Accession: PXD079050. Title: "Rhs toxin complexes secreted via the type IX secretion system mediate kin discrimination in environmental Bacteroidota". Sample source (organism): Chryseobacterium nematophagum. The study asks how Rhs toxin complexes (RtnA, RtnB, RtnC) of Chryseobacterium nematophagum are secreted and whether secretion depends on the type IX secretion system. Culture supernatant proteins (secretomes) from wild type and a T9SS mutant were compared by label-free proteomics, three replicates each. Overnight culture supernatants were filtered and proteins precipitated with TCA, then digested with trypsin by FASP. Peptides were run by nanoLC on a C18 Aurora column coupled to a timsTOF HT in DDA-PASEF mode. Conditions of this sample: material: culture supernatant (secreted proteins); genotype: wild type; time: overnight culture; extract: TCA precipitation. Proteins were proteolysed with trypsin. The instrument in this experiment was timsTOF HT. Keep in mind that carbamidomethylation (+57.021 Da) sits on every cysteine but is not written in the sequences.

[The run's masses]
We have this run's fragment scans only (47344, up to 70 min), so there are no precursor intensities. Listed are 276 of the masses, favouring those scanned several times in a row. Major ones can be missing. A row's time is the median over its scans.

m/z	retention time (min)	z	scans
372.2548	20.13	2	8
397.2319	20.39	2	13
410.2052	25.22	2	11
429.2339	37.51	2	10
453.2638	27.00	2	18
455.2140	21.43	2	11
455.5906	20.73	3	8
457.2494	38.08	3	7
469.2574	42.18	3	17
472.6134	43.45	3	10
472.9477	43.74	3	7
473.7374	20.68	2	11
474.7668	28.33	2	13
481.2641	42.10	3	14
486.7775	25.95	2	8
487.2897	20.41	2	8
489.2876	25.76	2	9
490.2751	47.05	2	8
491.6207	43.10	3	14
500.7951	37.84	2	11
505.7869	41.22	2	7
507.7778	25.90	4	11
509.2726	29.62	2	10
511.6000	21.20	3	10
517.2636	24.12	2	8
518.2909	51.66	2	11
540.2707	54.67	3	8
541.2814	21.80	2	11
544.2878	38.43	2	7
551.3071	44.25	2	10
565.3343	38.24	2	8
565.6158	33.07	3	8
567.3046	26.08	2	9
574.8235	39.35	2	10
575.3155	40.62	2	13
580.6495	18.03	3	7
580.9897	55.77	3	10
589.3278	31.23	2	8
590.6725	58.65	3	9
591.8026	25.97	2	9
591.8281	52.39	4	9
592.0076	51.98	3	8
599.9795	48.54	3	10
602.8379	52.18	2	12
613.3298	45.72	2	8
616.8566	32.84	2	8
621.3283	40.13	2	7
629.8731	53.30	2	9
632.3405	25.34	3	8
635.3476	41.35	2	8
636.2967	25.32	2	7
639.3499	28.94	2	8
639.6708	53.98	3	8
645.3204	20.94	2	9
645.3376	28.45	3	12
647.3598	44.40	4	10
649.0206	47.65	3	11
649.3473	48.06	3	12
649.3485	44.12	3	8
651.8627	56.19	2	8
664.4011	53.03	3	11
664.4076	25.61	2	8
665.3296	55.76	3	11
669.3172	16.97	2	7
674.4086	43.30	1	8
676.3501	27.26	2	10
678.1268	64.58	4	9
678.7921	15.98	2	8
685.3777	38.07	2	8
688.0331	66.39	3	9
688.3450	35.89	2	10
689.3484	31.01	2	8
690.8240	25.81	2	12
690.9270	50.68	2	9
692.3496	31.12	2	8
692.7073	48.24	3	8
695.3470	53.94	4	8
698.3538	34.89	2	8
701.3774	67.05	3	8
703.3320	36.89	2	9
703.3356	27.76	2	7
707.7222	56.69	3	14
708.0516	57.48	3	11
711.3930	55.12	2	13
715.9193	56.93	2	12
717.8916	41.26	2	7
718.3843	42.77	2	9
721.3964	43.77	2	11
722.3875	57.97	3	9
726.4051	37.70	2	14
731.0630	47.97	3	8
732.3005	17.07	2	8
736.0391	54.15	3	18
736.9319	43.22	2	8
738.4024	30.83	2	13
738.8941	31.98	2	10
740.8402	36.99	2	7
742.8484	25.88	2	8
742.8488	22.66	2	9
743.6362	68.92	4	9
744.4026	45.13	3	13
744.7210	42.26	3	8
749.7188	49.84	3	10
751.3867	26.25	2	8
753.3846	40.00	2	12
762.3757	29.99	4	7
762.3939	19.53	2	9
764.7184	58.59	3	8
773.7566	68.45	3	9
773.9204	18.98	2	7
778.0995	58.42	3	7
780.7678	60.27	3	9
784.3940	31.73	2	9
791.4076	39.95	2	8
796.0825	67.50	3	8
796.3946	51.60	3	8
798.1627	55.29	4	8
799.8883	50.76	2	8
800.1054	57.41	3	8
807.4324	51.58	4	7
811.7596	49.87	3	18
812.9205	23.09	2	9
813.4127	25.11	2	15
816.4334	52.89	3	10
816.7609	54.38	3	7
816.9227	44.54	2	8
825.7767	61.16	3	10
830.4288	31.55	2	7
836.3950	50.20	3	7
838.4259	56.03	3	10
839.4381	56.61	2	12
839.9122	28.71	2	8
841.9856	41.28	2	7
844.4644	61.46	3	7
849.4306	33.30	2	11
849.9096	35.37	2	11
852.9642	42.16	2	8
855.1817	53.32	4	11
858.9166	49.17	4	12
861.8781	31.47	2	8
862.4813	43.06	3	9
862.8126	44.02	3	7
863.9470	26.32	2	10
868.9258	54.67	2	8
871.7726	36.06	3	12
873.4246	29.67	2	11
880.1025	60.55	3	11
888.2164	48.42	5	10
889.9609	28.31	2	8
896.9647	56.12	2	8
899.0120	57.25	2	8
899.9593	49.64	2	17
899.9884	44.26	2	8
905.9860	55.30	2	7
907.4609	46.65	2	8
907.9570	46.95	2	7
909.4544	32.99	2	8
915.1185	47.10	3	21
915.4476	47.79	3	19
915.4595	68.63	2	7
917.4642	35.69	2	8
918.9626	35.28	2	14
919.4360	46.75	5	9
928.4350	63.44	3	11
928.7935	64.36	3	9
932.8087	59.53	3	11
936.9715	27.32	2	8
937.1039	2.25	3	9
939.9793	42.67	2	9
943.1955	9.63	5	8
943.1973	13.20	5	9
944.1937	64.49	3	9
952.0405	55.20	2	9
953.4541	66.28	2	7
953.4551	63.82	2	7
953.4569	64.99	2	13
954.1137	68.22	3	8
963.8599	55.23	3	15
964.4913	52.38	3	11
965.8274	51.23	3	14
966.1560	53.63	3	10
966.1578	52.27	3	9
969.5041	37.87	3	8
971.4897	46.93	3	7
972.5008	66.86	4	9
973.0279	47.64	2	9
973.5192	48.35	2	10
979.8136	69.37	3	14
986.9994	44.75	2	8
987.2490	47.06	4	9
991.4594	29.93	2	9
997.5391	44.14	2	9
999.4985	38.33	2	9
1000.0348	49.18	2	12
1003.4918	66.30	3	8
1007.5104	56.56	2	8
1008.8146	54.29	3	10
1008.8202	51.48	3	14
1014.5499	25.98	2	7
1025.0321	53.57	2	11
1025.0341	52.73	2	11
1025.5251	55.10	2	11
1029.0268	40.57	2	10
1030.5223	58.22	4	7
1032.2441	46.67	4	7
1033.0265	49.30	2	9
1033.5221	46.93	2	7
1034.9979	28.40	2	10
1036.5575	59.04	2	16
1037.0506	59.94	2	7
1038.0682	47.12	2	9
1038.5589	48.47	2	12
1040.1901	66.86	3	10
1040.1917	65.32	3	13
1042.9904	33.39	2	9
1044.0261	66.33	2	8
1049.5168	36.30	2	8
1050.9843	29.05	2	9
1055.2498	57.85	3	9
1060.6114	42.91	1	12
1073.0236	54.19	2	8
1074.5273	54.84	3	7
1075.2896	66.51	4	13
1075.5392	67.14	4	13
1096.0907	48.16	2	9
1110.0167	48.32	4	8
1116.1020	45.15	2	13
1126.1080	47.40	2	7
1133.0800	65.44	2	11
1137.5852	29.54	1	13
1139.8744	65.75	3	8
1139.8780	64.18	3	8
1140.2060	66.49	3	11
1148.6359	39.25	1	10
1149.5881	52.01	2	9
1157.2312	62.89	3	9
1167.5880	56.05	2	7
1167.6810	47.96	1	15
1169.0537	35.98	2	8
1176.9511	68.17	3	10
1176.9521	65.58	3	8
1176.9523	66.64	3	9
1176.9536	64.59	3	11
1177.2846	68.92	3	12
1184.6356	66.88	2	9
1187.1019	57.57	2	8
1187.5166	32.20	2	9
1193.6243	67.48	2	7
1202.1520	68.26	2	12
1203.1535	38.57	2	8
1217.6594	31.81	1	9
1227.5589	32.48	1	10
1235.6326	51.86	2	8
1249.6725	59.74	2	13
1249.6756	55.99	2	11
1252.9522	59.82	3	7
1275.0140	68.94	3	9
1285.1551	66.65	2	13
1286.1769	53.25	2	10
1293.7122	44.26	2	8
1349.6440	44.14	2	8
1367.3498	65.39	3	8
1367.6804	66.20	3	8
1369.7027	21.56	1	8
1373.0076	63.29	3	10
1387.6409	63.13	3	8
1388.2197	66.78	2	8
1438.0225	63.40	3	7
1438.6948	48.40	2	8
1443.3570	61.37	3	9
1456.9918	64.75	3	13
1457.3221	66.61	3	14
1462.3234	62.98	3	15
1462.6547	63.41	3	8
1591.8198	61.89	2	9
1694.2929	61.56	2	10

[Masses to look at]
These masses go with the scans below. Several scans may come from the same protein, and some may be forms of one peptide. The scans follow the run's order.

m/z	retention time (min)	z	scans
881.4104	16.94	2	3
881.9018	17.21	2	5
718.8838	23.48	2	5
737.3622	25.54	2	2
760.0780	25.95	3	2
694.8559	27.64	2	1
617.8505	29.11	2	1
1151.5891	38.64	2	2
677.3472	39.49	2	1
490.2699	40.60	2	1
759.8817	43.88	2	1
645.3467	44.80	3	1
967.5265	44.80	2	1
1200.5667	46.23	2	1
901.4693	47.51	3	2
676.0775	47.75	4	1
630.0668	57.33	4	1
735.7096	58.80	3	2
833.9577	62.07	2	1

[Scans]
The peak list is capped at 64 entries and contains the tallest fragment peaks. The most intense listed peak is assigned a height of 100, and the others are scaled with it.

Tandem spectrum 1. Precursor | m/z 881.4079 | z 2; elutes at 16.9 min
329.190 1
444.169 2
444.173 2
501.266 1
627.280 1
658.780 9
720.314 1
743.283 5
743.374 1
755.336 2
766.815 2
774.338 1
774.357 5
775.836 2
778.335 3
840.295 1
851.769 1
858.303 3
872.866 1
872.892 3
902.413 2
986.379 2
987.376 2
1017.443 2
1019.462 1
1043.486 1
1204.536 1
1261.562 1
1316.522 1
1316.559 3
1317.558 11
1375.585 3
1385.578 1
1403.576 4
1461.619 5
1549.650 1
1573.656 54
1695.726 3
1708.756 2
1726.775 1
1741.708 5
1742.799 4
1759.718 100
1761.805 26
Fragment assignments: {"720.314": "y6", "1019.462": "y9", "1204.536": "y11", "1261.562": "y12", "1375.585": "y13", "1549.650": "y15", "501.266": "b5", "743.374": "b8", "774.338": "y7-NH3", "766.815": "y15-NH3^2", "872.892": "prec-NH3^2", "1761.805": "prec"}
What it could be:
1) IVSSNGGQNNANTTNDR | fairly high, 90%

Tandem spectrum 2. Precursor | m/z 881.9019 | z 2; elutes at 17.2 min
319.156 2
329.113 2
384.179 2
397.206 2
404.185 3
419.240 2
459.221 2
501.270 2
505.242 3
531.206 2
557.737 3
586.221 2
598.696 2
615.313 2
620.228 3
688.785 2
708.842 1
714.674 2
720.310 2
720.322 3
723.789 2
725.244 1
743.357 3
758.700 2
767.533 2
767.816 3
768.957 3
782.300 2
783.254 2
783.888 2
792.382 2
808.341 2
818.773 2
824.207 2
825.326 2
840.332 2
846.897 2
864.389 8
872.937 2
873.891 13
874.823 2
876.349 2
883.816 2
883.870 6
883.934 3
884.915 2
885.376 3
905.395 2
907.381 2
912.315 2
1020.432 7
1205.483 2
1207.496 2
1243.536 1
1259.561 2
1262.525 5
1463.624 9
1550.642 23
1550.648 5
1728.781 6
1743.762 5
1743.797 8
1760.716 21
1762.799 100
Compared with scan 1, this peptide measures about 0.99 Da heavier. Shared peaks include that scan's b5, b8 and y6. Moved by the same mass: scan 1's y9 to 1020.432, y12 to 1262.525, y15 to 1550.642.
Fragment assignments: {"404.185": "y3", "505.242": "y4", "720.322": "y6", "905.395": "y8", "1020.432": "y9", "1262.525": "y12", "688.785": "y13^2", "1463.624": "y14", "1550.642": "y15", "501.270": "b5", "615.313": "b7", "743.357": "b8", "723.789": "y14-NH3^2"}
What it could be:
1) IVSSNGGQN(+0.98)NANTTNDR | fairly high, 90%
2) IVSSNGGQNN(+0.98)ANTTNDR | very low, 10%
The doubt is over which residue is modified.

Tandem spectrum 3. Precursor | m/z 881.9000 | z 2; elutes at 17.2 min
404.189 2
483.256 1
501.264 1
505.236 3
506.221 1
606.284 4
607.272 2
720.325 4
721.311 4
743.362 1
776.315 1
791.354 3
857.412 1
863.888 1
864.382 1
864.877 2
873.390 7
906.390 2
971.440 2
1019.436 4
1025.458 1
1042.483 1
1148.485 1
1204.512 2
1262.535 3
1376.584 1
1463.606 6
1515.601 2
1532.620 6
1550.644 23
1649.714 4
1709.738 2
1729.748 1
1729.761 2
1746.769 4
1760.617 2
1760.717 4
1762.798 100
The same precursor as scan 2 and at about the same time. A modification may sit on another residue here, which would move the fragments between the two sites. Recurring here: scan 2's b5, b8, y3, y4, y12, y14 and y15.
Fragment assignments: {"404.189": "y3", "505.236": "y4", "606.284": "y5", "721.311": "y6", "906.390": "y8", "1148.485": "y10", "1262.535": "y12", "1376.584": "y13", "1463.606": "y14", "1550.644": "y15", "1649.714": "y16", "501.264": "b5", "743.362": "b8", "857.412": "b9", "971.440": "b10", "1042.483": "b11", "1532.620": "y15-H2O", "483.256": "b5-H2O", "1025.458": "b11-NH3", "873.390": "prec-NH3^2", "1762.798": "prec"}
What it could be:
1) IVSSNGGQNNAN(+0.98)TTNDR | medium, 75%
2) IVSSNGGQNN(+0.98)ANTTNDR | very low, 20%
The doubt is over which residue is modified.

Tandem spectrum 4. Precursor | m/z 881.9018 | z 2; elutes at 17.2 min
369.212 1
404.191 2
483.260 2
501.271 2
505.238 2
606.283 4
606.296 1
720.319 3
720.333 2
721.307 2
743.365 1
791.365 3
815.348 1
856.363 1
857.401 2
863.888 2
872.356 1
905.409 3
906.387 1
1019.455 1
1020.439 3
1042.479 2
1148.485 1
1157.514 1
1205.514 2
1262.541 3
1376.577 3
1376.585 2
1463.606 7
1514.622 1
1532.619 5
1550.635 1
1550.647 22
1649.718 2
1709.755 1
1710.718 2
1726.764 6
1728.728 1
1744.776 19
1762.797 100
The same precursor as scan 2 and at about the same time. A modification may sit on another residue here, which would move the fragments between the two sites. The peaks in common include that scan's b8, y3, y4, y6, y9, y12, y14 and y15.
Fragment assignments: {"404.191": "y3", "505.238": "y4", "606.283": "y5", "720.333": "y6", "791.365": "y7", "906.387": "y8", "1020.439": "y9", "1148.485": "y10", "1205.514": "y11", "1262.541": "y12", "1376.577": "y13", "1463.606": "y14", "1550.647": "y15", "1649.718": "y16", "501.271": "b5", "743.365": "b8", "857.401": "b9", "1157.514": "b12", "1532.619": "y15-H2O", "369.212": "b4-H2O", "483.260": "b5-H2O", "1762.797": "prec"}
What it could be:
1) IVSSNGGQNN(+0.98)ANTTNDR | low, 55%
2) IVSSNGGQNNAN(+0.98)TTNDR | very low, 30%
3) IVSSNGGQN(+0.98)NANTTNDR | very low, 10%
The doubt is over which residue is modified.

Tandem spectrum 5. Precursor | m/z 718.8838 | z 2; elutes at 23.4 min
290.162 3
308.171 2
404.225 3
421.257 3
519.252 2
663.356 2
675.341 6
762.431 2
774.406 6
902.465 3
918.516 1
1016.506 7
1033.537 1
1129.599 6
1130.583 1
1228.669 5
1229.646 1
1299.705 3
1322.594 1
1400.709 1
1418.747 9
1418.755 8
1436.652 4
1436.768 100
Fragment assignments: {"404.225": "y3", "519.252": "y4", "675.341": "y6", "774.406": "y7", "902.465": "y8", "1016.506": "y9", "1129.599": "y10", "1228.669": "y11", "1299.705": "y12", "308.171": "b3", "421.257": "b4", "663.356": "b6", "762.431": "b7", "918.516": "b9", "1033.537": "b10", "290.162": "b3-H2O", "1436.768": "prec"}
What it could be:
1) HAVINQVGVDTQR | high, 99%

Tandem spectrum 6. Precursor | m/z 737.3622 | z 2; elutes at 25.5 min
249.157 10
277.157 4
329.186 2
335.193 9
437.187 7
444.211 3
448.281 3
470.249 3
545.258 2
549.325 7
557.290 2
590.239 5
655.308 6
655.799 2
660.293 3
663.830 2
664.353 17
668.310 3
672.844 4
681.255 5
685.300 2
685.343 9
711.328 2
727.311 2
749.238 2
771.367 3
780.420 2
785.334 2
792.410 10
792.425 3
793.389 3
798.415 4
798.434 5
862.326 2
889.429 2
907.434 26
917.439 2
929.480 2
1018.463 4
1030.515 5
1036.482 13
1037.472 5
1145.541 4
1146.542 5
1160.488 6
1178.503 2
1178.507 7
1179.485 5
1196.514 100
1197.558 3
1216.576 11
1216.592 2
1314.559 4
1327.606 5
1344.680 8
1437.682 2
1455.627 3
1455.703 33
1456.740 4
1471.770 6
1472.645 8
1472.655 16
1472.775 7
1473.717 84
Fragment assignments: {"470.249": "y3", "557.290": "y4", "685.343": "y5", "798.434": "y6", "929.480": "y7", "1030.515": "y8", "1145.541": "y9", "1216.576": "y10", "1344.680": "y11", "672.844": "y11^2", "329.186": "b3", "444.211": "b4", "545.258": "b5", "917.439": "b8", "1327.606": "b11", "668.310": "y5-NH3", "780.420": "y6-H2O", "663.830": "y11-H2O^2", "771.367": "b7-H2O", "655.308": "b11-H2O^2", "655.799": "b11-NH3^2", "1473.717": "prec", "1146.542": "y9 M+1"}
What it could be:
1) EKADTMIQSWHK | high, 99%

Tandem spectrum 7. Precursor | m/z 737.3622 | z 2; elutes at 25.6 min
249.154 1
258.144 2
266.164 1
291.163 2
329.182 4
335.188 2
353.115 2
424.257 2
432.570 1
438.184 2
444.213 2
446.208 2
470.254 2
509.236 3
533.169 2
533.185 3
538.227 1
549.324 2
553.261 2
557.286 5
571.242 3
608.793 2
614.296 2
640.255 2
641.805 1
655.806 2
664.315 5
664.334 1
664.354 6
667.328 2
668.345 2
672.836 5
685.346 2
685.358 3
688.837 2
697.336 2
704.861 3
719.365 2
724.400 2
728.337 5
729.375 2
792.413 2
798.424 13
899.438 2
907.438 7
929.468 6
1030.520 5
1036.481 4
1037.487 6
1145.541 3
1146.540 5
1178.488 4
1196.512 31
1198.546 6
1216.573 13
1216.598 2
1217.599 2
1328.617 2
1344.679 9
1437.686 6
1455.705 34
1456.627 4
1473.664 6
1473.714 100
Same precursor as scan 6 and at about the same time. The peaks in common include scan 6's y5, y6, y7, y8, y9, y10, y11 and y11^2.
Fragment assignments: {"470.254": "y3", "557.286": "y4", "685.346": "y5", "798.424": "y6", "929.468": "y7", "1030.520": "y8", "1145.541": "y9", "1216.573": "y10", "608.793": "y10^2", "1344.679": "y11", "672.836": "y11^2", "258.144": "b2", "329.182": "b3", "444.213": "b4", "664.315": "b11^2", "266.164": "y2-H2O", "667.328": "y5-H2O", "1198.546": "y10-H2O", "664.334": "y11-NH3^2", "899.438": "b8-H2O", "655.806": "b11-NH3^2", "1473.714": "prec", "1146.540": "y9 M+1"}
What it could be:
1) EKADTMIQSWHK | high, 99%

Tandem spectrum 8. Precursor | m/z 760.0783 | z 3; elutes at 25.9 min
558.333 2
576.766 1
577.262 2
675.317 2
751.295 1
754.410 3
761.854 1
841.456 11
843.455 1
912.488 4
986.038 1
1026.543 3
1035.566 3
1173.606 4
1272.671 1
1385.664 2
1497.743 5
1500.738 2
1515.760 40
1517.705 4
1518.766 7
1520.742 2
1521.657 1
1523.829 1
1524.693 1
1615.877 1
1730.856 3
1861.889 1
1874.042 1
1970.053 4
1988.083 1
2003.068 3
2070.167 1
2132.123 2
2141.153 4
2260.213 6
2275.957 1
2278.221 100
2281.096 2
Against scan 5, the neutral mass is about 841.46 Da heavier. Moved by the same mass: scan 5's y7 to 1615.877 (y14 here), y11 to 2070.167 (y18 here), y12 to 2141.153 (y19 here).
Fragment assignments: {"1615.877": "y14", "986.038": "y17^2", "2070.167": "y18", "1035.566": "y18^2", "2141.153": "y19", "1874.042": "b17", "2003.068": "b18", "2132.123": "b19", "843.455": "y7-NH3", "754.410": "prec-NH3^3", "2278.221": "prec"}
What it could be:
1) HAVINQVGVDTQREVVKEEK | fairly high, 90%

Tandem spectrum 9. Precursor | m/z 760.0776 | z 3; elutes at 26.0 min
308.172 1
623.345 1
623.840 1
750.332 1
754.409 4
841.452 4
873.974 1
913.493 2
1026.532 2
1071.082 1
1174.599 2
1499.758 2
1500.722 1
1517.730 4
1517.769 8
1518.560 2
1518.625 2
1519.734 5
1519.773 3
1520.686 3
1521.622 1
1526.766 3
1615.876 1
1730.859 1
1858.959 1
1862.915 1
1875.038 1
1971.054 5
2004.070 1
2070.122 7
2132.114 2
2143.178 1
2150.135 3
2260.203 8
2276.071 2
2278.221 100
Compared with scan 5, the neutral mass is about 841.46 Da heavier. Recurring here: that scan's b3. Shifted by that mass: that scan's y7 to 1615.876 (y14 here), y10 to 1971.054 (y17 here), y11 to 2070.122 (y18 here).
Fragment assignments: {"623.345": "y10^2", "1615.876": "y14", "1971.054": "y17", "2070.122": "y18", "1071.082": "y19^2", "308.172": "b3", "2132.114": "b19", "754.409": "prec-NH3^3", "2278.221": "prec"}
What it could be:
1) HAVINQVGVDTQREVVKEEK | fairly high, 90%

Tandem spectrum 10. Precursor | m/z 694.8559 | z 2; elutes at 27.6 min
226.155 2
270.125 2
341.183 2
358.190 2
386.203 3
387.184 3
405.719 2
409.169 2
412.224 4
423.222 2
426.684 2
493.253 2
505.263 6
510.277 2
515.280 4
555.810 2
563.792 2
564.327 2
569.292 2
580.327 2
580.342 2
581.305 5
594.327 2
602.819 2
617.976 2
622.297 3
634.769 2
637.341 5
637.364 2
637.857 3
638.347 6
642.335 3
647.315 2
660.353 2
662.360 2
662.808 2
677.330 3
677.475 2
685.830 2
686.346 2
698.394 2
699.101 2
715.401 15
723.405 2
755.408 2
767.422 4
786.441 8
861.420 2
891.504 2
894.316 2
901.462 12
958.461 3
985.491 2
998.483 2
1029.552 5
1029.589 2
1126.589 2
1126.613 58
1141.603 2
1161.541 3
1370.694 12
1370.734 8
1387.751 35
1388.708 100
Fragment assignments: {"505.263": "y4", "715.401": "y6", "786.441": "y7", "901.462": "y8", "1029.552": "y9", "515.280": "y9^2", "1126.613": "y10", "637.341": "y11^2", "985.491": "b9", "493.253": "b9^2", "386.203": "y3-H2O", "387.184": "y3-NH3", "686.346": "prec-NH3^2", "1388.708": "prec", "341.183": "int PKD", "569.292": "int PITQE"}
What it could be:
1) DFPKDAPITQEK | high, 99%

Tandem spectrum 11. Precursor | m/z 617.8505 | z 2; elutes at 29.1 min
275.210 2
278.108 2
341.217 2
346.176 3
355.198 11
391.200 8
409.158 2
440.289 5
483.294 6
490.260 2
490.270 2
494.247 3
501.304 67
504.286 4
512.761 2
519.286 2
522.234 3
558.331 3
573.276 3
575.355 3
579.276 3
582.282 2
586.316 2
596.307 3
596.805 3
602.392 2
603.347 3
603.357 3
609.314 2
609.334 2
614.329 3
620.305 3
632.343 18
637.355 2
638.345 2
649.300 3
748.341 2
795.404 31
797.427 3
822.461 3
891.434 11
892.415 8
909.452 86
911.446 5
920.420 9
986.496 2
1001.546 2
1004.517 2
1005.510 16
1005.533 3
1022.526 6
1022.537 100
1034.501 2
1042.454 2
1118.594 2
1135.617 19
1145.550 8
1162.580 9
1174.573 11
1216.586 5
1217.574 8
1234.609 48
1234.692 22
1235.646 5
Fragment assignments: {"275.210": "y2", "501.304": "y4", "632.343": "y5", "795.404": "y6", "909.452": "y7", "1022.537": "y8", "1135.617": "y9", "440.289": "b4", "603.347": "b5", "483.294": "y4-H2O", "614.329": "y5-H2O", "891.434": "y7-H2O", "892.415": "y7-NH3", "1004.517": "y8-H2O", "1005.510": "y8-NH3", "1118.594": "y9-NH3", "586.316": "b5-NH3", "575.355": "a5", "609.334": "prec-NH3^2", "1234.692": "prec", "341.217": "int IIN", "355.198": "int PEK", "391.200": "int INY", "409.158": "int NYM", "504.286": "int IINY"}
What it could be:
1) VIINYMPEKK | high, 99%

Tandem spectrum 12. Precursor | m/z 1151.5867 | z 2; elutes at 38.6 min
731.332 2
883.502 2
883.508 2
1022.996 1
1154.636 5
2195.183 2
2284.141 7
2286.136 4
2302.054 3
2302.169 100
Fragment assignments: -
What it could be: no reliable match

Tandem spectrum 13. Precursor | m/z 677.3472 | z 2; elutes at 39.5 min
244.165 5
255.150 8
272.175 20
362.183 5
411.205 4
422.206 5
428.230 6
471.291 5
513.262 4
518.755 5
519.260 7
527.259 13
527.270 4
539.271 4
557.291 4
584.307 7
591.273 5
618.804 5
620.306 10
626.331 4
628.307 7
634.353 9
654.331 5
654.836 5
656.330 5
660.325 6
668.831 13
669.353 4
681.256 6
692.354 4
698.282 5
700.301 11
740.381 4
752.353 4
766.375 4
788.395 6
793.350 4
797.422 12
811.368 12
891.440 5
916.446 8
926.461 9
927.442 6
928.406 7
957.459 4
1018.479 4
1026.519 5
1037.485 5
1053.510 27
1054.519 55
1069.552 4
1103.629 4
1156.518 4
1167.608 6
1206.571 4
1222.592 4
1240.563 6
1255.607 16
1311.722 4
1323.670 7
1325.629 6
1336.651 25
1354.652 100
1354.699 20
Fragment assignments: {"244.165": "y2", "471.291": "y5", "634.353": "y6", "797.422": "y7", "926.461": "y8", "1054.519": "y9", "1167.608": "y10", "584.307": "y10^2", "428.230": "b3", "1037.485": "y9-NH3", "518.755": "y9-H2O^2", "519.260": "y9-NH3^2", "411.205": "b3-NH3", "539.271": "b4-H2O", "272.175": "a2", "668.831": "prec-NH3^2"}
What it could be:
1) WIQEYYGGIPK | high, 99%

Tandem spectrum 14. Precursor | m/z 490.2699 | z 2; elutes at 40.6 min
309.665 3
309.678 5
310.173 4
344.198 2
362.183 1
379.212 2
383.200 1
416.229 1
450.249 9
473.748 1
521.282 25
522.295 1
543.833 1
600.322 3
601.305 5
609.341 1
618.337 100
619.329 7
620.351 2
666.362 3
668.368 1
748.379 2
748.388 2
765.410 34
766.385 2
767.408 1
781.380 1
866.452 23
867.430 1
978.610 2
Fragment assignments: {"379.212": "y3", "450.249": "y4", "521.282": "y5", "618.337": "y6", "309.665": "y6^2", "765.410": "y7", "383.200": "y7^2", "866.452": "y8", "362.183": "y3-NH3", "601.305": "y6-NH3", "748.379": "y7-NH3", "344.198": "b3-H2O"}
What it could be:
1) LTFPAAGFR | high, 99%

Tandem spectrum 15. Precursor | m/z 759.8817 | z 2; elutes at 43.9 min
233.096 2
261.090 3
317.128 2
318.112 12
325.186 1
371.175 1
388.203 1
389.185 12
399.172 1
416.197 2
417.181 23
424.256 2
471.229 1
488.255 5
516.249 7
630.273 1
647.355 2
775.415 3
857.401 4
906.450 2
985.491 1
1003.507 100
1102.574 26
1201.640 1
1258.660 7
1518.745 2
Fragment assignments: -
What it could be: none found

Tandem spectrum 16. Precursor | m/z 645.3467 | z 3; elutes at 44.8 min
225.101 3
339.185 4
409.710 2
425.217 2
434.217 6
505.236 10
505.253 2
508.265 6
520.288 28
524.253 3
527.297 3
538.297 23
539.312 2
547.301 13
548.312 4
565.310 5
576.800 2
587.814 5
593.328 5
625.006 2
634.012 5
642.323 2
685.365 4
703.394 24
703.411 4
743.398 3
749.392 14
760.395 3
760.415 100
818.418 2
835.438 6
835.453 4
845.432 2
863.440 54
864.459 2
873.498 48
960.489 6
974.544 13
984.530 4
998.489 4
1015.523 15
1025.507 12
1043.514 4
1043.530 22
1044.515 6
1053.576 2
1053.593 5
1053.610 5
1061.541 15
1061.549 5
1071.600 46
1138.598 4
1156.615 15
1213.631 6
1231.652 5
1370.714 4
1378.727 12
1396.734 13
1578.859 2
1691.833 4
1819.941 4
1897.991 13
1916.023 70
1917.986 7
Fragment assignments: {"434.217": "y3", "547.301": "y4", "703.394": "y6", "760.415": "y7", "873.498": "y8", "974.544": "y9", "1071.600": "y10", "593.328": "y11^2", "1396.734": "y13", "225.101": "b2", "425.217": "b4", "538.297": "b5", "749.392": "b7", "863.440": "b8", "960.489": "b9", "1061.541": "b10", "587.814": "b11^2", "1231.652": "b12", "743.398": "y7-NH3", "1053.593": "y10-H2O", "527.297": "y10-H2O^2", "1378.727": "y13-H2O", "1578.859": "y15-H2O", "520.288": "b5-H2O", "845.432": "b8-H2O", "1043.530": "b10-H2O", "1044.515": "b10-NH3", "1156.615": "b11-H2O", "1213.631": "b12-H2O", "1370.714": "b14-NH3", "685.365": "b14-H2O^2", "835.438": "a8"}
What it could be:
1) SHLSIPNNPTLGGVLQMR | high, 99%

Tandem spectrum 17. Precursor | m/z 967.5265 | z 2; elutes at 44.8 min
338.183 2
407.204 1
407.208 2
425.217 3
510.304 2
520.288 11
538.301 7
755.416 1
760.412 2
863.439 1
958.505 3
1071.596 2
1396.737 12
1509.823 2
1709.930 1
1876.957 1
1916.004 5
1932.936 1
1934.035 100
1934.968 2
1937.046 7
Same neutral mass as scan 16, in a different charge state and at about the same time. The peaks in common include scan 16's b4, b5, b8, y7, y10 and y13.
Fragment assignments: {"760.412": "y7", "1071.596": "y10", "1396.737": "y13", "1509.823": "y14", "755.416": "y14^2", "1709.930": "y16", "338.183": "b3", "425.217": "b4", "538.301": "b5", "863.439": "b8", "407.204": "b4-H2O", "520.288": "b5-H2O", "510.304": "a5", "958.505": "prec-H2O^2", "1934.035": "prec"}
What it could be:
1) SHLSIPNNPTLGGVLQMR | fairly high, 90%

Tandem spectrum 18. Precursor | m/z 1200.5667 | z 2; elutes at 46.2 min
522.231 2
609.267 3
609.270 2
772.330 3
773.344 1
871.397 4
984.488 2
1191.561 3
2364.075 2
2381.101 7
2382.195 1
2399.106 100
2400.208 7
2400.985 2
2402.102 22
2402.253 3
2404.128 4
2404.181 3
Fragment assignments: -
What it could be: not identified
Part of the spectrum fits: IGSFTSSNTNFTSALVYSCGASK [z=2] - y5 522.231, y6 609.267, y7 772.330, y8 871.397, y9 984.488

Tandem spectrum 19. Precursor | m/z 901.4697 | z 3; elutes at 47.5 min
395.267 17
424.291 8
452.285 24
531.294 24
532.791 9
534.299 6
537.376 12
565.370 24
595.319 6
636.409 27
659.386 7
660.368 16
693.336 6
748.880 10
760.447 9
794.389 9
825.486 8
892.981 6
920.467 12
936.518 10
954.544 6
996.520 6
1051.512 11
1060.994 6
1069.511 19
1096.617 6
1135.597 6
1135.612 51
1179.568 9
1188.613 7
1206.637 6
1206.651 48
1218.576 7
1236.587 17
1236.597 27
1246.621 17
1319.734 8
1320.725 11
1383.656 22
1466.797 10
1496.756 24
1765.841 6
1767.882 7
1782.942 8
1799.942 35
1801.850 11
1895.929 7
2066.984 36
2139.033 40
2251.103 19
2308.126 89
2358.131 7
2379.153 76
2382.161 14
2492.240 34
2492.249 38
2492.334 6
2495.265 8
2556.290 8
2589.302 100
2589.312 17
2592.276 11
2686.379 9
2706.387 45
Fragment assignments: {"531.294": "y5", "659.386": "y6", "760.447": "y7", "920.467": "y8", "1051.512": "y9", "1179.568": "y10", "1236.587": "y11", "1383.656": "y12", "1496.756": "y13", "748.880": "y13^2", "2066.984": "y19", "1069.511": "y20^2", "2251.103": "y21", "2308.126": "y22", "2379.153": "y23", "2492.249": "y24", "1246.621": "y24^2", "2589.302": "y25", "395.267": "b4", "452.285": "b5", "565.370": "b6", "636.409": "b7", "936.518": "b10", "1135.612": "b12", "1206.651": "b13", "1319.734": "b14", "1466.797": "b15", "1782.942": "b18", "2556.290": "b25", "1218.576": "y11-H2O", "1060.994": "y20-NH3^2", "424.291": "a5", "537.376": "a6"}
What it could be:
1) IPIAGIAGDQQAALFGQMCTKPGMVK | high, 99%

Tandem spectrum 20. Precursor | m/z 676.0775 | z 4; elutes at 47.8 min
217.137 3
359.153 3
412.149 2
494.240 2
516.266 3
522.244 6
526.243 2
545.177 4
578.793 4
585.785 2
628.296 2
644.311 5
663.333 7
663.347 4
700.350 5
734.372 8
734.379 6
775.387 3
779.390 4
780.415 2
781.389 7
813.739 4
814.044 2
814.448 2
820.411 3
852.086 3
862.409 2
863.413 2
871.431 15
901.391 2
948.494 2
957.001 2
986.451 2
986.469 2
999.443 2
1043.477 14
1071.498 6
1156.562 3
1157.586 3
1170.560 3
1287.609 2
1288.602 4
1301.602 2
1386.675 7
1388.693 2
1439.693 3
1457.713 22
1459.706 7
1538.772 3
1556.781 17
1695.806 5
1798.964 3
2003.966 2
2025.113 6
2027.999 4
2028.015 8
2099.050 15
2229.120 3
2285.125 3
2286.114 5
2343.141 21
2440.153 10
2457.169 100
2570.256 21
Fragment assignments: {"516.266": "y4", "663.333": "y5", "734.372": "y6", "871.431": "y7", "986.451": "y8", "1043.477": "y9", "522.244": "y9^2", "1156.562": "y10", "578.793": "y10^2", "1287.609": "y11", "644.311": "y11^2", "1386.675": "y12", "1457.713": "y13", "1556.781": "y14", "957.001": "y17^2", "2028.015": "y18", "2099.050": "y19", "700.350": "y19^3", "2285.125": "y21", "781.389": "y22^3", "2457.169": "y23", "2570.256": "y24", "1439.693": "y13-H2O", "1538.772": "y14-H2O", "948.494": "y17-NH3^2", "2440.153": "y23-NH3", "217.137": "a2", "2286.114": "y21 M+1"}
What it could be:
1) MIDGGEADDKIVAVMIGDHAFGHFR | high, 99%

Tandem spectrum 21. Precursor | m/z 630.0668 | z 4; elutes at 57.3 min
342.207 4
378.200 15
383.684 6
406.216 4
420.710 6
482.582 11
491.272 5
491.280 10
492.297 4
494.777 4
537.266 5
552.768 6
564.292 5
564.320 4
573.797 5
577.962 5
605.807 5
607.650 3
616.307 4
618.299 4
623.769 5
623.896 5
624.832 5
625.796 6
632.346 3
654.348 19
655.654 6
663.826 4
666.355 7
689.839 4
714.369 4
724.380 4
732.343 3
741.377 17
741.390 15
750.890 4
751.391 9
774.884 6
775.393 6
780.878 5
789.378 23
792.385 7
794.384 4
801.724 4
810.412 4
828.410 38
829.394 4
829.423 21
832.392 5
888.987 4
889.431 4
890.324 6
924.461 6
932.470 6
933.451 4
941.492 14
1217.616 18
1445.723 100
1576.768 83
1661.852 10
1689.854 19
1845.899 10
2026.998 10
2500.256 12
Fragment assignments: {"378.200": "y4", "491.280": "y5", "654.348": "y6", "741.377": "y7", "828.410": "y8", "941.492": "y9", "552.768": "b10^2", "1217.616": "b11", "1445.723": "b13", "482.582": "b13^3", "1576.768": "b14", "1689.854": "b15", "932.470": "b17^2", "2026.998": "b18", "810.412": "y8-H2O", "924.461": "y9-NH3", "714.369": "b13-H2O^2", "1845.899": "b17-H2O", "1661.852": "a15"}
What it could be:
1) TPGNKEKDAYILDMLSSYLSSGK | fairly high, 90%

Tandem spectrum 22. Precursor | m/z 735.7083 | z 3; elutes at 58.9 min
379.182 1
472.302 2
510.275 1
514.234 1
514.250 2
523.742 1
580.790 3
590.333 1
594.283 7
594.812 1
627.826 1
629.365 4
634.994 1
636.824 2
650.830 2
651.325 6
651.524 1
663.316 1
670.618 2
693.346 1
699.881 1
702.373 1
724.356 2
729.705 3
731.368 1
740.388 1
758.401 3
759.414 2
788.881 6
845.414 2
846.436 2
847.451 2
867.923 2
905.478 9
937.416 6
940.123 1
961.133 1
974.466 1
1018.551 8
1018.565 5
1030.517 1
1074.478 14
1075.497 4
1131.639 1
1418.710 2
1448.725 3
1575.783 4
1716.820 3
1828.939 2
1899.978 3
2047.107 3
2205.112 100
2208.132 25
Fragment assignments: {"629.365": "y6", "758.401": "y7", "905.478": "y8", "1018.551": "y9", "1131.639": "y10", "846.436": "y14^2", "1828.939": "y15", "1899.978": "y16", "514.234": "b5", "937.416": "b8", "1074.478": "b9", "594.283": "b10^2", "650.830": "b11^2", "724.356": "b12^2", "788.881": "b13^2", "867.923": "b15^2", "740.388": "y7-H2O", "1716.820": "b15-H2O", "729.705": "prec-H2O^3", "2205.112": "prec"}
What it could be:
1) TGFAHFFEHLLFEGTPNIK | high, 99%

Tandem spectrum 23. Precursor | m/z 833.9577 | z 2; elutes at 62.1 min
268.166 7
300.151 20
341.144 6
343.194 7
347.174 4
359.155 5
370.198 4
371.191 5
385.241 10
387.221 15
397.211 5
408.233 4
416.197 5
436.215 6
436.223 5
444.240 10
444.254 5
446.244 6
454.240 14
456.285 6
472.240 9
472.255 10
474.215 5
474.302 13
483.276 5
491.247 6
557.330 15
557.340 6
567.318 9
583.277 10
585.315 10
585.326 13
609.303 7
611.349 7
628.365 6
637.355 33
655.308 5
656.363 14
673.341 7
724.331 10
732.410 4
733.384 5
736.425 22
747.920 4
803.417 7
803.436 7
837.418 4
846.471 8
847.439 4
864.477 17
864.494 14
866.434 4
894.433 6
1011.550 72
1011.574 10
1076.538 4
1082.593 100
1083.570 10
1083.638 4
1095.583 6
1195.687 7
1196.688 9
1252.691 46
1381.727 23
Fragment assignments: {"474.302": "y4", "637.355": "y5", "736.425": "y6", "864.477": "y7", "1011.550": "y8", "1082.593": "y9", "1195.687": "y10", "1252.691": "y11", "1381.727": "y12", "747.920": "y13^2", "472.240": "b5", "585.326": "b6", "656.363": "b7", "803.436": "b8", "456.285": "y4-H2O", "846.471": "y7-H2O", "268.166": "b3-H2O", "397.211": "b4-H2O", "567.318": "b6-H2O", "557.330": "a6", "628.365": "a7", "347.174": "int AFQ", "371.191": "int EGIA", "446.244": "int AFQV", "1196.688": "y10 M+1"}
What it could be:
1) ATLEGIAFQVYDIVK | high, 99%

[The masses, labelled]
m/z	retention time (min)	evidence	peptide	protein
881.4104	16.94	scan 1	IVSSNGGQNNANTTNDR	Insulinase family protein (A0A3M7THZ9)
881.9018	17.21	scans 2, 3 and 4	IVSSNGGQN(+0.98)NANTTNDR (site uncertain)	Insulinase family protein (A0A3M7THZ9)
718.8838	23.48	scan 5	HAVINQVGVDTQR	Insulinase family protein (A0A3M7THZ9)
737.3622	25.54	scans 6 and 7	EKADTMIQSWHK	glpK
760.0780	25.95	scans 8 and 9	HAVINQVGVDTQREVVKEEK	Insulinase family protein (A0A3M7THZ9)
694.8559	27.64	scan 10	DFPKDAPITQEK	Insulinase family protein (A0A3M7THZ9)
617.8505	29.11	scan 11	VIINYMPEKK	Insulinase family protein (A0A3M7THZ9)
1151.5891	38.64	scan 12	unknown	-
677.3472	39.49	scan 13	WIQEYYGGIPK	Insulinase family protein (A0A3M7THZ9)
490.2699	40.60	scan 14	LTFPAAGFR	Uncharacterized protein (A0A3M7LGT1)
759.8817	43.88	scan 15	unknown	-
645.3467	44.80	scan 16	SHLSIPNNPTLGGVLQMR	Uncharacterized protein (A0A3M7LGT1)
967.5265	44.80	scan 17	SHLSIPNNPTLGGVLQMR	Uncharacterized protein (A0A3M7LGT1)
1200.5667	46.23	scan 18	unknown	-
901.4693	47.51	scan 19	IPIAGIAGDQQAALFGQMCTKPGMVK	glpK
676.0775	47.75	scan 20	MIDGGEADDKIVAVMIGDHAFGHFR	inorganic diphosphatase (A0A3M7LB11)
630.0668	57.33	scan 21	TPGNKEKDAYILDMLSSYLSSGK	Insulinase family protein (A0A3M7THZ9)
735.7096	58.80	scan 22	TGFAHFFEHLLFEGTPNIK	Insulinase family protein (A0A3M7THZ9)
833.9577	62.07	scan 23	ATLEGIAFQVYDIVK	glpK

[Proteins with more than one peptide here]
- Scans 1, 2, 3, 4, 5, 8, 9, 10, 11, 13, 21 and 22: 8 peptides of Insulinase family protein (D1631_15235, A0A3M7THZ9). These scans cover residues 65-83, 90-106, 131-150, 224-234, 241-252, 272-294 and 428-437 of its 437 residues.
- Scans 6, 7, 19 and 23: 3 peptides of Glycerol kinase (glpK, A0A3M7LHN3). These scans cover residues 236-261, 378-392 and 476-487 of its 498 residues.
- Scans 14, 16 and 17: 2 peptides of Uncharacterized protein (D1632_01875, A0A3M7LGT1). These scans cover residues 496-522 of its 573 residues.